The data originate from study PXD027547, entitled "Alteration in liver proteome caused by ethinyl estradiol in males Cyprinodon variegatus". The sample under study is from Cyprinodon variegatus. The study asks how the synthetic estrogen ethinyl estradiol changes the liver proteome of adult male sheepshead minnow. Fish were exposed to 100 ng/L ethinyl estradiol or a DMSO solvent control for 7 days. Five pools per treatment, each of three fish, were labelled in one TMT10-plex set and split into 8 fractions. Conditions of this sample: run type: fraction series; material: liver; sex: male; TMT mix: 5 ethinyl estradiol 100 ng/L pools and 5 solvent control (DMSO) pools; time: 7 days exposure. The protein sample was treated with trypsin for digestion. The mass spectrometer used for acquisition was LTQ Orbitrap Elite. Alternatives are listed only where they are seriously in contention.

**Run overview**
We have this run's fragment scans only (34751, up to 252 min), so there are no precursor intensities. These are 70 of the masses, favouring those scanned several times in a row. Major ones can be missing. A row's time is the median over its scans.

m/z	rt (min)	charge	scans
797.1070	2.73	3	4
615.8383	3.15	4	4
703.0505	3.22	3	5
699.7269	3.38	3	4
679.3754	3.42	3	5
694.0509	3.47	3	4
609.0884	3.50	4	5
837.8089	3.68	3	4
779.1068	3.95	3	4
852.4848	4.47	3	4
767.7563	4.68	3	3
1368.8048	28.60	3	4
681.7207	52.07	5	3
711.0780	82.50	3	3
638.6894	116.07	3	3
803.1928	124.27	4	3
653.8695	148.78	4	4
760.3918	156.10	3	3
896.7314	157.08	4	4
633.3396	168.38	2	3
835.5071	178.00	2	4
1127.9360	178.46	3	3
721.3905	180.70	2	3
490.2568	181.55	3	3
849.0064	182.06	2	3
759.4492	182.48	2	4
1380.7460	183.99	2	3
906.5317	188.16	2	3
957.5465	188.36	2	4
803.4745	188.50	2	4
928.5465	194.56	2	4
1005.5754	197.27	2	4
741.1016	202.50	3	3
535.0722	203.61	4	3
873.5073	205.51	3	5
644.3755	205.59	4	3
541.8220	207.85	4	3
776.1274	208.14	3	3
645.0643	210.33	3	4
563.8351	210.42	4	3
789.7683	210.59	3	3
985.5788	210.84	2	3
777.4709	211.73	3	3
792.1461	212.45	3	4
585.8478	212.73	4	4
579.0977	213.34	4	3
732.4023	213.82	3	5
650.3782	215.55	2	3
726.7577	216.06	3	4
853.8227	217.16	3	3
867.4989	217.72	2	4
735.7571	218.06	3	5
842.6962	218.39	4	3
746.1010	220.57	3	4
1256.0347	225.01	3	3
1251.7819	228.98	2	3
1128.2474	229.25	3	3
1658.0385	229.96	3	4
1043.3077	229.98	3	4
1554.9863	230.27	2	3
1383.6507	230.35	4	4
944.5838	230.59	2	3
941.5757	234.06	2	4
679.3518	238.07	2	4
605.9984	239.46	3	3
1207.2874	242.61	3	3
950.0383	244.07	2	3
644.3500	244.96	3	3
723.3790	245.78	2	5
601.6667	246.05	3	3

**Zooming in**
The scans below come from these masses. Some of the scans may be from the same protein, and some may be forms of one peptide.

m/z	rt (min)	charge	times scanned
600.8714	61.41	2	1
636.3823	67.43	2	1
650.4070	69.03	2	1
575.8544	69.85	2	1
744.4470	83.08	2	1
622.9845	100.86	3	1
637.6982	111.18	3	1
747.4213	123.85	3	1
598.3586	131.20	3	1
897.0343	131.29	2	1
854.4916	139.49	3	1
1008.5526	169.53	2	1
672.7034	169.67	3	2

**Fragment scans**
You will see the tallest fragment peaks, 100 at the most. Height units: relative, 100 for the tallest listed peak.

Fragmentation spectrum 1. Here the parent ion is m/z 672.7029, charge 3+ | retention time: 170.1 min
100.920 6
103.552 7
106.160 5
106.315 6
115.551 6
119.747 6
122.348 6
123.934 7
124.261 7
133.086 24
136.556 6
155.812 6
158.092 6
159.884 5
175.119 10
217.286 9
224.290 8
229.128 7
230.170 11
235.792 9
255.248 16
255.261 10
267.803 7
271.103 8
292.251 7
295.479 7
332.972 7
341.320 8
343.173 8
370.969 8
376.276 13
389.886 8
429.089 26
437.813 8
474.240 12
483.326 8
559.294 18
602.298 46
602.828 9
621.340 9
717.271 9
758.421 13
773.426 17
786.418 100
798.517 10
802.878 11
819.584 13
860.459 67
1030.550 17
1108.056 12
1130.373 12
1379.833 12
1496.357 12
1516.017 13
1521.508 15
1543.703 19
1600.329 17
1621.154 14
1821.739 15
Possible peptides:
* (tmt)-EDGAAILSAVSTIAQNAR (90%)
From: NADH-ubiquinone oxidoreductase 75 kDa subunit, mitochondrial (A0A3Q2FNI3)
Assignments:
  158.092 y1-NH3
  175.119 y1
  229.128 y2-NH3
  230.170 cleaved tag
  343.173 y3-NH3
  474.240 b2
  559.294 y5
  602.298 b4
  758.421 a6
  773.426 y7
  786.418 b6
  860.459 y8

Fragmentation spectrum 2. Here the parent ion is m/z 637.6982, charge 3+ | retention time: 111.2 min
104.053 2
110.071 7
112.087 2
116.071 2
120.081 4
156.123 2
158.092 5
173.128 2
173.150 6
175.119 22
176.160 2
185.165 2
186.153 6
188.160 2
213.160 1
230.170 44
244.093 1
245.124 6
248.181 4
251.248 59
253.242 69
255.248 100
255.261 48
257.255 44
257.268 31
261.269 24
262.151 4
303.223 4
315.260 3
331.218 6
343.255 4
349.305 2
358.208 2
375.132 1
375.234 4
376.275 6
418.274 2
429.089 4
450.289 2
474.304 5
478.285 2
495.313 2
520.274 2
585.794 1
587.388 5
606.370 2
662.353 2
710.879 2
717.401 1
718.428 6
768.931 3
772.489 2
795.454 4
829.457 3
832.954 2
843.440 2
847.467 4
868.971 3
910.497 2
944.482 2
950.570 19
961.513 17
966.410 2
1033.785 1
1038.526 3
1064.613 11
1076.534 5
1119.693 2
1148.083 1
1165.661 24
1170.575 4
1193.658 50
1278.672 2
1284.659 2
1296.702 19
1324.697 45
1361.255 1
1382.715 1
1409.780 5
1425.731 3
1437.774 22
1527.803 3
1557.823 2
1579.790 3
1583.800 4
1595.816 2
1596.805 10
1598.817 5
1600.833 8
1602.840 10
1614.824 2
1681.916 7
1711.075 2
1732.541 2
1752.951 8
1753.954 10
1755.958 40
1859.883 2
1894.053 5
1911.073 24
Possible peptides:
* (tmt)-TFK(tmt)DNEMLVLSR (99%)
From: Small RNA binding exonuclease protection factor La (A0A3Q2EHP2)
Assignments:
  104.053 imm(M)
  112.087 imm(R-NH3)
  120.081 imm(F)
  158.092 y1-NH3
  175.119 y1
  230.170 cleaved tag
  245.124 y2-NH3
  262.151 y2
  303.223 a1
  331.218 b1
  358.208 y3-NH3
  375.132 int(NEM)
  375.234 y3
  418.274 b3^2
  450.289 a2
  474.304 y4
  478.285 b2
  587.388 y5
  710.879 b8-NH3^2
  717.401 y10^2
  718.428 y6
  768.931 b9^2
  829.457 y7-H2O
  847.467 y7
  944.482 y8-NH3
  950.570 b4
  961.513 y8
  1064.613 b5
  1076.534 y9
  1165.661 a6
  1193.658 b6
  1296.702 a7
  1324.697 b7
  1409.780 a8
  1437.774 b8
  1911.073 p

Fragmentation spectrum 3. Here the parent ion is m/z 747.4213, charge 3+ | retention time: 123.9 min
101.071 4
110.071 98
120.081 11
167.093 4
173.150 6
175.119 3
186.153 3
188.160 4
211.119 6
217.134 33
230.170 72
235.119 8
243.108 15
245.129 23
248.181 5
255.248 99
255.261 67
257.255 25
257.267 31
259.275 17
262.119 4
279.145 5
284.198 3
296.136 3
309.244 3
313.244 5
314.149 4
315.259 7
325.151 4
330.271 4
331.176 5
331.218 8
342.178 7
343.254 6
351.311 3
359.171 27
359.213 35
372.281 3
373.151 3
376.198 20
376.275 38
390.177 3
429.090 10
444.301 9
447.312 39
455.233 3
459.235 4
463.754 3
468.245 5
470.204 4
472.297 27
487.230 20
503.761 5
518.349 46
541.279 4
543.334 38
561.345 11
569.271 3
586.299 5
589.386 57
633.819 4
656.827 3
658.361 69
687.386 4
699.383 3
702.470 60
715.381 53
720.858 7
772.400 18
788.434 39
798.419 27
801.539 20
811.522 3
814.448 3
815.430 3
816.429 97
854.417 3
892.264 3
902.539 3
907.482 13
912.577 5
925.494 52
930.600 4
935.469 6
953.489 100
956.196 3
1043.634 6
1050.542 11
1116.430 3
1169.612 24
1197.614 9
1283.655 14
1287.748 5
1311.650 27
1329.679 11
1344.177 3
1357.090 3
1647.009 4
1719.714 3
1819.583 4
Possible peptides:
* (tmt)-ELAN(deam)GTHPFNQVLAAAK(tmt) (99%)
From: NADH-ubiquinone oxidoreductase 75 kDa subunit, mitochondrial (A0A3Q2FNI3)
Assignments:
  101.071 imm(Q)
  110.071 imm(H)
  120.081 imm(F)
  217.134 int(PF-CO)
  230.170 cleaved tag
  235.119 int(HP)
  243.108 int(NQ)
  245.129 int(PF)
  262.119 int(FN)
  284.198 int(VLA)
  296.136 int(GTH)
  331.218 a1
  342.178 int(NQV)
  359.171 int(PFN)
  359.213 b1
  376.275 y1
  390.177 int(FNQ)
  444.301 a2
  447.312 y2
  468.245 b7-H2O^2
  472.297 b2
  487.230 int(PFNQ)
  518.349 y3
  543.334 b3
  586.299 int(PFNQV)
  589.386 y4
  658.361 b4
  687.386 a5
  699.383 int(PFNQVL)
  702.470 y5
  715.381 b5
  788.434 a6
  798.419 b6-H2O
  801.539 y6
  816.429 b6
  912.577 y7-NH3
  925.494 a7
  935.469 b7-H2O
  953.489 b7
  1043.634 y8
  1050.542 b8
  1169.612 a9
  1197.614 b9
  1283.655 a10
  1311.650 b10

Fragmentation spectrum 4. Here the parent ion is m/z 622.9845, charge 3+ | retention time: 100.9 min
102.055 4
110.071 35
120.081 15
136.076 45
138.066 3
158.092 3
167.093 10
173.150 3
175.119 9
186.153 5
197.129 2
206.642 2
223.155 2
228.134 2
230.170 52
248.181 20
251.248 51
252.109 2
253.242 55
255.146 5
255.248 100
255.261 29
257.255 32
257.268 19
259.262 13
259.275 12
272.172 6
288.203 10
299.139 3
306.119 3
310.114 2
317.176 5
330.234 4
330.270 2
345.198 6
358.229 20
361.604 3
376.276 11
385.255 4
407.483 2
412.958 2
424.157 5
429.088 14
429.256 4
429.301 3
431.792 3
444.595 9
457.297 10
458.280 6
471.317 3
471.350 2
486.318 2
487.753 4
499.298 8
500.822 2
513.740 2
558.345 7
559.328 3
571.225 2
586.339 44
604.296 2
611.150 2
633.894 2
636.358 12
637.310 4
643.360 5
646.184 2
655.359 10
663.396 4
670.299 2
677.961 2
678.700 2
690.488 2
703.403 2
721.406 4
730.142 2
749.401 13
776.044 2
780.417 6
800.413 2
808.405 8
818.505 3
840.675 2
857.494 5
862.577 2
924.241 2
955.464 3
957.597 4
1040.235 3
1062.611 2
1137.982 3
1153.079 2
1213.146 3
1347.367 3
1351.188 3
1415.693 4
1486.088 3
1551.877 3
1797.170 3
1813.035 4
Possible peptides:
* (tmt)-QVEYYFGDHNLPR (99%)
From: Small RNA binding exonuclease protection factor La (A0A3Q2EHP2)
Assignments:
  102.055 imm(E)
  110.071 imm(H)
  120.081 imm(F)
  136.076 imm(Y)
  158.092 y1-NH3
  175.119 y1
  230.170 cleaved tag
  255.146 y2-NH3
  272.172 y2
  310.114 int(GDH)
  330.234 a1
  358.229 b1
  385.255 y3
  424.157 int(GDHN)
  429.301 a2
  457.297 b2
  499.298 y4
  558.345 a3
  586.339 b3
  636.358 y5
  721.406 a4
  749.401 b4
  808.405 y7
  955.464 y8

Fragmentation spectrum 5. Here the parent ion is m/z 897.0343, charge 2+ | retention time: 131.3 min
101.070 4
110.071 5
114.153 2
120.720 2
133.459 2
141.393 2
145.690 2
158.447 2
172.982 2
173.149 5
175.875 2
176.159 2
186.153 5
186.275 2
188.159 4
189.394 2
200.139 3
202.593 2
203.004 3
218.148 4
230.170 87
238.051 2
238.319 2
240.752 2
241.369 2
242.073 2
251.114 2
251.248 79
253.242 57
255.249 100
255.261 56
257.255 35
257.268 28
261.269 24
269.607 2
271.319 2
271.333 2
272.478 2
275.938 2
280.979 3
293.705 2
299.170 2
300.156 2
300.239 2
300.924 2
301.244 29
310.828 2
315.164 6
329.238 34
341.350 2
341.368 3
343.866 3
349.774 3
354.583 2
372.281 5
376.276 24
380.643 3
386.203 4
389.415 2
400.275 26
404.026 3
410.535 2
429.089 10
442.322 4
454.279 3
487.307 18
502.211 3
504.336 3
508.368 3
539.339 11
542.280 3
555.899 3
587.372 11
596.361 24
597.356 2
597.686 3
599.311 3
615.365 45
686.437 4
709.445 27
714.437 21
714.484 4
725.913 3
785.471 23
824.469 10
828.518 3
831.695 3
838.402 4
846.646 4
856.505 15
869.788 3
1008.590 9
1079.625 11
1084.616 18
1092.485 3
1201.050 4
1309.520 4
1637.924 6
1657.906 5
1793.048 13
Possible peptides:
* (tmt)-VASQVAALDLGYK(tmt) (99%)
From: NADH-ubiquinone oxidoreductase 75 kDa subunit, mitochondrial (A0A3Q2FNI3)
Assignments:
  101.070 imm(Q)
  230.170 cleaved tag
  299.170 int(QVA)
  300.156 int(ALD)
  301.244 a1
  315.164 int(SQV)
  329.238 b1
  372.281 a2
  376.276 y1
  386.203 int(ASQV)
  400.275 b2
  487.307 b3
  539.339 y2
  587.372 a4
  596.361 y3
  597.356 b4-H2O
  615.365 b4
  686.437 a5
  709.445 y4
  714.437 b5
  785.471 b6
  824.469 y5
  828.518 a7
  856.505 b7
  1008.590 y7
  1079.625 y8
  1084.616 b9
  1793.048 p

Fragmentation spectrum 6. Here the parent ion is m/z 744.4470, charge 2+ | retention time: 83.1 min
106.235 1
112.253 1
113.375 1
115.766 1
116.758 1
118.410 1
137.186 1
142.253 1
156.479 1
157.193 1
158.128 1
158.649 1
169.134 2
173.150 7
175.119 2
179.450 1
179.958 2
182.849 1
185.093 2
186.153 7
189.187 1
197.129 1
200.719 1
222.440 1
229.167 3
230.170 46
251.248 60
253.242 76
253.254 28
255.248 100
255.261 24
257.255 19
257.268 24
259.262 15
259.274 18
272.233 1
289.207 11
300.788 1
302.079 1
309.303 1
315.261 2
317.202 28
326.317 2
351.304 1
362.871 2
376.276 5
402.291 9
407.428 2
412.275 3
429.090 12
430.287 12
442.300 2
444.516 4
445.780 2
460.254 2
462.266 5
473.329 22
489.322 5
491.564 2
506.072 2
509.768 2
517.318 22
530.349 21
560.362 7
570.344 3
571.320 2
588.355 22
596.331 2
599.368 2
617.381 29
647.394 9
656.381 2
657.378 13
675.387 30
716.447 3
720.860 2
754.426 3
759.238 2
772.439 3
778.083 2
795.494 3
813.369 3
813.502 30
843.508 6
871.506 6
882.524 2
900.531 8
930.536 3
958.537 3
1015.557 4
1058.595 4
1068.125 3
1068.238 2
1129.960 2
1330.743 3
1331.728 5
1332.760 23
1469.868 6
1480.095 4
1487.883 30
Possible peptides:
* (tmt)-SLSASPVSGPK(tmt) (99%)
From: Cordon-bleu WH2 repeat protein like 1 (A0A3Q2C8X7)
Assignments:
  230.170 cleaved tag
  289.207 a1
  317.202 b1
  376.276 y1
  402.291 a2
  412.275 b2-H2O
  430.287 b2
  473.329 y2
  489.322 a3
  517.318 b3
  530.349 y3
  560.362 a4
  570.344 b4-H2O
  588.355 b4
  599.368 y4-H2O
  617.381 y4
  647.394 a5
  657.378 b5-H2O
  675.387 b5
  716.447 y5
  754.426 b6-H2O
  772.439 b6
  795.494 y6-H2O
  813.502 y6
  843.508 a7
  871.506 b7
  882.524 y7-H2O
  900.531 y7
  958.537 b8
  1015.557 b9
  1058.595 y9
  1487.883 p

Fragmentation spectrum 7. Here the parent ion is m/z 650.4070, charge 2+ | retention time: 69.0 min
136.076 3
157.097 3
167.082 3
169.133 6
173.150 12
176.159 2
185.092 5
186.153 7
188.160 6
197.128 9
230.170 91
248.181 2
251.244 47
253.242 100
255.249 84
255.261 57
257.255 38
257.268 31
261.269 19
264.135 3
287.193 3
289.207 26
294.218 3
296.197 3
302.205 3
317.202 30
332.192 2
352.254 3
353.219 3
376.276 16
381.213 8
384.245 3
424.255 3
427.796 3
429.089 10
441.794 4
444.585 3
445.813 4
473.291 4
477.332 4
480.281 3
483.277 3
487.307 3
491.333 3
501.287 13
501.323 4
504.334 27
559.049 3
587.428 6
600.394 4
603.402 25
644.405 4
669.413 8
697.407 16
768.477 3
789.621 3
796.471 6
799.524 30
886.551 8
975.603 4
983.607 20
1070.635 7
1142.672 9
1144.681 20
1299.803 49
Possible peptides:
* (tmt)-SPSPVVQK(tmt) (99%)
From: Cordon-bleu WH2 repeat protein like 1 (A0A3Q2C8X7)
Assignments:
  230.170 cleaved tag
  289.207 a1
  296.197 int(PVV)
  317.202 b1
  376.276 y1
  381.213 int(PSPV)
  424.255 int(PVVQ)
  473.291 a3
  480.281 int(PSPVV)
  483.277 b3-H2O
  487.307 y2-NH3
  501.287 b3
  504.334 y2
  603.402 y3
  669.413 a5
  697.407 b5
  768.477 a6
  796.471 b6
  799.524 y5
  886.551 y6
  983.607 y7
  1299.803 p

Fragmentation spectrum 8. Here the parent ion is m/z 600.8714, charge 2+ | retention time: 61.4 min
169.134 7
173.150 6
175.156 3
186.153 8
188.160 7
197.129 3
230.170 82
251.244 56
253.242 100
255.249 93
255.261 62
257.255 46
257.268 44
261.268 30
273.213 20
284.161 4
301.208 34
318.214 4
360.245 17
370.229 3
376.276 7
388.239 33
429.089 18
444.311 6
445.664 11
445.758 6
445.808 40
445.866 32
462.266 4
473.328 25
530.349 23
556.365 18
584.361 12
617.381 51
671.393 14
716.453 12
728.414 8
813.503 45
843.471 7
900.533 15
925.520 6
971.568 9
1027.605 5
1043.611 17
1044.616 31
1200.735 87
Relative to scan 6, the neutral mass is about 287.15 Da lighter. Recurring here: that scan's y1, y2, y3, y4, y5, y6 and y7. Moved by the same mass: that scan's b4 to 301.208 (b1 here), b5 to 388.239 (b2 here), b7 to 584.361 (b4 here), b8 to 671.393 (b5 here), b9 to 728.414 (b6 here).
Possible peptides:
* (tmt)-ASPVSGPK(tmt) (99%)
From: Cordon-bleu WH2 repeat protein like 1 (A0A3Q2C8X7)
Assignments:
  230.170 cleaved tag
  273.213 a1
  284.161 int(SPV)
  301.208 b1
  360.245 a2
  370.229 b2-H2O
  376.276 y1
  388.239 b2
  473.328 y2
  530.349 y3
  556.365 a4
  584.361 b4
  617.381 y4
  671.393 b5
  716.453 y5
  728.414 b6
  813.503 y6
  900.533 y7
  1200.735 p

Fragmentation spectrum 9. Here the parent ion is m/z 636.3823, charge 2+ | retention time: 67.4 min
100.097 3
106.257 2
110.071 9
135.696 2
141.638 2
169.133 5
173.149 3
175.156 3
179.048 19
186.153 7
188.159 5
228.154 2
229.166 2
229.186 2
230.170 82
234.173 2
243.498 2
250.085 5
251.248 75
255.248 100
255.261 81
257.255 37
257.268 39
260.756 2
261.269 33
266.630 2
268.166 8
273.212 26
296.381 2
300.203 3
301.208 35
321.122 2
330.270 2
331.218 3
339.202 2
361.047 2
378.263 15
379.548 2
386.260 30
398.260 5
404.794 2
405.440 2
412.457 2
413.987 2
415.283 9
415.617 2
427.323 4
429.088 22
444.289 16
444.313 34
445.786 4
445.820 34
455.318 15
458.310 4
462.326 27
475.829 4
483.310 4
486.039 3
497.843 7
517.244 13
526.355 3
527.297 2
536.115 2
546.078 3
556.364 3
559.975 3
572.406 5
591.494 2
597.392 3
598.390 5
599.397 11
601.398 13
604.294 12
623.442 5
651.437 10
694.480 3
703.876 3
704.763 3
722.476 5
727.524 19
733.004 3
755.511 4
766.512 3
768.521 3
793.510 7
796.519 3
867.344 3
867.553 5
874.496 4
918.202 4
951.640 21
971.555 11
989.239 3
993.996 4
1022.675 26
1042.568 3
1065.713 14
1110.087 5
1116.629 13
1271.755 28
Possible peptides:
* (tmt)-APK(tmt)PVAAC(cam) (95%)
From: NADH-ubiquinone oxidoreductase 75 kDa subunit, mitochondrial (A0A3Q2FNI3)
Assignments:
  179.048 y1
  230.170 cleaved tag
  250.085 y2
  273.212 a1
  301.208 b1
  321.122 y3
  398.260 b2
  517.244 y5
  727.524 a3
  755.511 b3
  874.496 y6
  951.640 b5
  971.555 y7
  1022.675 b6
  1271.755 p

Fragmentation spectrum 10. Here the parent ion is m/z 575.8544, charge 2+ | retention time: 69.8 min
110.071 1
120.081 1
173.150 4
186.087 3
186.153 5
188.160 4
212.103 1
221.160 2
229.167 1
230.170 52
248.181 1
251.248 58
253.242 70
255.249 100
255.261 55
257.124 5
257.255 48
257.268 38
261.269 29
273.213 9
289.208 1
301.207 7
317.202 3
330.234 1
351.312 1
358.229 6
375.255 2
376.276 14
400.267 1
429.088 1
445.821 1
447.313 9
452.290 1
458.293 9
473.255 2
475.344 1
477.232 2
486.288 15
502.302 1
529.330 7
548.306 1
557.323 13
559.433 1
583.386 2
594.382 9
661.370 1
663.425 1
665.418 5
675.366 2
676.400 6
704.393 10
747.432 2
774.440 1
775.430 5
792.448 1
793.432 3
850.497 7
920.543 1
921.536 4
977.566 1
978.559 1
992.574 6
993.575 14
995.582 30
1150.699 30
Possible peptides:
* (tmt)-AGQAFAK(tmt) (99%)
From: Uncharacterized protein (A0A3Q2DPA9)
Assignments:
  120.081 imm(F)
  230.170 cleaved tag
  273.213 a1
  301.207 b1
  330.234 a2
  358.229 b2
  376.276 y1
  447.313 y2
  458.293 a3
  486.288 b3
  529.330 a4
  557.323 b4
  594.382 y3
  665.418 y4
  676.400 a5
  704.393 b5
  747.432 a6
  775.430 b6
  850.497 y6
  1150.699 p

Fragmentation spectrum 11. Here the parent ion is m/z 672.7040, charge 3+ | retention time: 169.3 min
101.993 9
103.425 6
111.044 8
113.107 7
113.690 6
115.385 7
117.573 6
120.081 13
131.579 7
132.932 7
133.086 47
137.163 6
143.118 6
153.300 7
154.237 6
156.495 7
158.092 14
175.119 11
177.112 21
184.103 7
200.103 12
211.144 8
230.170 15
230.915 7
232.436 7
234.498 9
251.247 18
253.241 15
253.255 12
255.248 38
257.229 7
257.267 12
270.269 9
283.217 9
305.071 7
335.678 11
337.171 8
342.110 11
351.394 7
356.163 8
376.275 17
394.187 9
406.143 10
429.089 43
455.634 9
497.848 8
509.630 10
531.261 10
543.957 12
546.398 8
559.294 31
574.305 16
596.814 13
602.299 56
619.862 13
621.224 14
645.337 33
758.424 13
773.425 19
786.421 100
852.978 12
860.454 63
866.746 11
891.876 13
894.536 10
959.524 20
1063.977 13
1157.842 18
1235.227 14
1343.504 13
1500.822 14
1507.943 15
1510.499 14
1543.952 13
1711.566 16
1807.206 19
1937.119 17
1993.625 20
The same precursor as scan 1. The peaks in common include scan 1's b4, b6, y1, y5, y7 and y8.
Possible peptides:
* (tmt)-EDGAAILSAVSTIAQNAR (90%)
From: NADH-ubiquinone oxidoreductase 75 kDa subunit, mitochondrial (A0A3Q2FNI3)
Assignments:
  158.092 y1-NH3
  175.119 y1
  200.103 int(GAA)
  230.170 cleaved tag
  531.261 b3
  559.294 y5
  574.305 a4
  602.299 b4
  758.424 a6
  773.425 y7
  786.421 b6
  860.454 y8
  959.524 y9

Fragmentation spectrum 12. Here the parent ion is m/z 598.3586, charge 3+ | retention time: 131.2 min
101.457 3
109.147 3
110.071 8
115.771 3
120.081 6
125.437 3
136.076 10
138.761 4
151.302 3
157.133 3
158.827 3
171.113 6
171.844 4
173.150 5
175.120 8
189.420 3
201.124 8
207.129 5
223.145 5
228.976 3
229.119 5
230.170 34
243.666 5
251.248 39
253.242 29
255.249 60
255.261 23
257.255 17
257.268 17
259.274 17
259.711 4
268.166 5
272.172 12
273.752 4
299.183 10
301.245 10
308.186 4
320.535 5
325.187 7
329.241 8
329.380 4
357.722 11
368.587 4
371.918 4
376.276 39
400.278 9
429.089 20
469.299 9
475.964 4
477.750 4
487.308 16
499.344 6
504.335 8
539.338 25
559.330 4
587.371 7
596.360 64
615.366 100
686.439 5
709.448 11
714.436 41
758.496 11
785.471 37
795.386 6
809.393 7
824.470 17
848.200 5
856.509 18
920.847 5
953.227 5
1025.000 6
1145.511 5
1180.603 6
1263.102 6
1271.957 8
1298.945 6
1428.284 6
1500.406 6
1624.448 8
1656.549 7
Same neutral mass as scan 5, at another charge and at about the same time. Shared peaks include scan 5's b5, b6, b7, y1, y2, y3, y4 and y5.
Possible peptides:
* (tmt)-VASQVAALDLGYK(tmt) (99%)
From: NADH-ubiquinone oxidoreductase 75 kDa subunit, mitochondrial (A0A3Q2FNI3)
Assignments:
  136.076 imm(Y)
  171.113 int(VA)
  201.124 int(LD-CO)
  229.119 int(LD)
  230.170 cleaved tag
  301.245 a1
  329.241 b1
  376.276 y1
  400.278 b2
  469.299 b3-H2O
  487.308 b3
  539.338 y2
  587.371 a4
  596.360 y3
  615.366 b4
  686.439 a5
  709.448 y4
  714.436 b5
  785.471 b6
  824.470 y5
  856.509 b7

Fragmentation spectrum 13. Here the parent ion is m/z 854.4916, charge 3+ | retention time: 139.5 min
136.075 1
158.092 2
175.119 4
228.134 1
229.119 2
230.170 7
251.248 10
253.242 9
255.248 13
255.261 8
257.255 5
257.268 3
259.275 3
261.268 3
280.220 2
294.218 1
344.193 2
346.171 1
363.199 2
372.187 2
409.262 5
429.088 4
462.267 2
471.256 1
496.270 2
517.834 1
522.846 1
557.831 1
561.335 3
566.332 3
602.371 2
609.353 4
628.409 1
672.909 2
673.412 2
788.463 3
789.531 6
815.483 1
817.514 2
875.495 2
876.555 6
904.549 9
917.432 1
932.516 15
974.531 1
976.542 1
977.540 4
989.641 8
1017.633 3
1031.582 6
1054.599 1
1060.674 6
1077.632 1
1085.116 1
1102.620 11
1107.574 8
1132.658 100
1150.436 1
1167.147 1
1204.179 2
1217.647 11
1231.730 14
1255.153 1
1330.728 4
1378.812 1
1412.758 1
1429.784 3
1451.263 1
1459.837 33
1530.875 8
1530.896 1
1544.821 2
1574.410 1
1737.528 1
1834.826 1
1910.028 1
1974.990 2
Possible peptides:
* (tmt)-K(tmt)TESIDVLDAVGSNIVVSTR (99%)
From: NADH-ubiquinone oxidoreductase 75 kDa subunit, mitochondrial (A0A3Q2FNI3)
Assignments:
  158.092 y1-NH3
  175.119 y1
  228.134 int(NI)
  229.119 int(ID)
  230.170 cleaved tag
  294.218 b1^2
  346.171 y3-NH3
  363.199 y3
  372.187 int(GSNI)
  409.262 b3^2
  462.267 y4
  557.831 b6-H2O^2
  561.335 y5
  672.909 b8^2
  673.412 b8^2 isotope
  788.463 y7
  815.483 b11^2
  817.514 b3
  875.495 y8
  876.555 a4
  904.549 b4
  932.516 y9
  989.641 a5
  1017.633 b5
  1031.582 y10
  1102.620 y11
  1132.658 b6
  1217.647 y12
  1231.730 b7
  1330.728 y13
  1459.837 b9
  1530.875 b10
  1544.821 y15

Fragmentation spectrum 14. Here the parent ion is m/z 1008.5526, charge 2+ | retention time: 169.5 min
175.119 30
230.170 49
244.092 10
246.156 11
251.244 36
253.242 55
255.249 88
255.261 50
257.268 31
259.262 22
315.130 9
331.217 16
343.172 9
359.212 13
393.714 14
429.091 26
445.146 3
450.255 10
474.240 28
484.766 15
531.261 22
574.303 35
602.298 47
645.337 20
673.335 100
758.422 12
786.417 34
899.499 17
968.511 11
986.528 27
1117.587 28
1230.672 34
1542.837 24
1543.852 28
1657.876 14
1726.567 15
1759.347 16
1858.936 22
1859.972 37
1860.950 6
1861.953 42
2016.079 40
The same neutral mass as scan 11, in a different charge state and at about the same time. The peaks in common include scan 11's b3, b4, b6 and y1.
Possible peptides:
* (tmt)-EDGAAILSAVSTIAQNAR (99%)
From: NADH-ubiquinone oxidoreductase 75 kDa subunit, mitochondrial (A0A3Q2FNI3)
Assignments:
  175.119 y1
  230.170 cleaved tag
  244.092 int(DGA)
  246.156 y2
  315.130 int(DGAA)
  331.217 a1
  343.172 y3-NH3
  359.212 b1
  474.240 b2
  531.261 b3
  574.303 a4
  602.298 b4
  645.337 a5
  673.335 b5
  758.422 a6
  786.417 b6
  899.499 b7
  968.511 b8-H2O
  986.528 b8
  1117.587 y11
  1230.672 y12
  1542.837 y16
  1543.852 y16 isotope
  1657.876 y17
  2016.079 p

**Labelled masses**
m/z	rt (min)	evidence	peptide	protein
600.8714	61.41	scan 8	(tmt)-ASPVSGPK(tmt)	Cordon-bleu WH2 repeat protein like 1 (A0A3Q2C8X7)
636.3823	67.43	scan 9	(tmt)-APK(tmt)PVAAC(cam)	NADH-ubiquinone oxidoreductase 75 kDa subunit, mitochondrial (A0A3Q2FNI3)
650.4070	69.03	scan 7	(tmt)-SPSPVVQK(tmt)	Cordon-bleu WH2 repeat protein like 1 (A0A3Q2C8X7)
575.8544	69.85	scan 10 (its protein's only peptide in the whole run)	(tmt)-AGQAFAK(tmt)	Uncharacterized protein (A0A3Q2DPA9) (rests on one peptide)
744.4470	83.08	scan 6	(tmt)-SLSASPVSGPK(tmt)	Cordon-bleu WH2 repeat protein like 1 (A0A3Q2C8X7)
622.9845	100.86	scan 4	(tmt)-QVEYYFGDHNLPR	Small RNA binding exonuclease protection factor La (A0A3Q2EHP2)
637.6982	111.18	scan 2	(tmt)-TFK(tmt)DNEMLVLSR	Small RNA binding exonuclease protection factor La (A0A3Q2EHP2)
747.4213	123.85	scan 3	(tmt)-ELAN(deam)GTHPFNQVLAAAK(tmt)	NADH-ubiquinone oxidoreductase 75 kDa subunit, mitochondrial (A0A3Q2FNI3)
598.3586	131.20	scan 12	(tmt)-VASQVAALDLGYK(tmt)	NADH-ubiquinone oxidoreductase 75 kDa subunit, mitochondrial (A0A3Q2FNI3)
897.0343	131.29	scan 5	(tmt)-VASQVAALDLGYK(tmt)	NADH-ubiquinone oxidoreductase 75 kDa subunit, mitochondrial (A0A3Q2FNI3)
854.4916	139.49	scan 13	(tmt)-K(tmt)TESIDVLDAVGSNIVVSTR	NADH-ubiquinone oxidoreductase 75 kDa subunit, mitochondrial (A0A3Q2FNI3)
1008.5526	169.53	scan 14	(tmt)-EDGAAILSAVSTIAQNAR	NADH-ubiquinone oxidoreductase 75 kDa subunit, mitochondrial (A0A3Q2FNI3)
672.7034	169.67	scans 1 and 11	(tmt)-EDGAAILSAVSTIAQNAR	NADH-ubiquinone oxidoreductase 75 kDa subunit, mitochondrial (A0A3Q2FNI3)

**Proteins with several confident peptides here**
- Scans 1, 3, 5, 9, 11, 12, 13 and 14: 5 peptides of NADH-ubiquinone oxidoreductase 75 kDa subunit, mitochondrial (A0A3Q2FNI3). These scans cover residues 89-96, 251-270, 458-474, 488-505 and 523-535 of its 731 residues.
- Scans 2 and 4: 2 peptides of Small RNA binding exonuclease protection factor La (A0A3Q2EHP2). These scans cover residues 18-30 and 173-184 of its 400 residues.
- Scans 6, 7 and 8: 3 peptides of Cordon-bleu WH2 repeat protein like 1 (A0A3Q2C8X7). These scans cover residues 395-402 and 848-858 of its 1006 residues.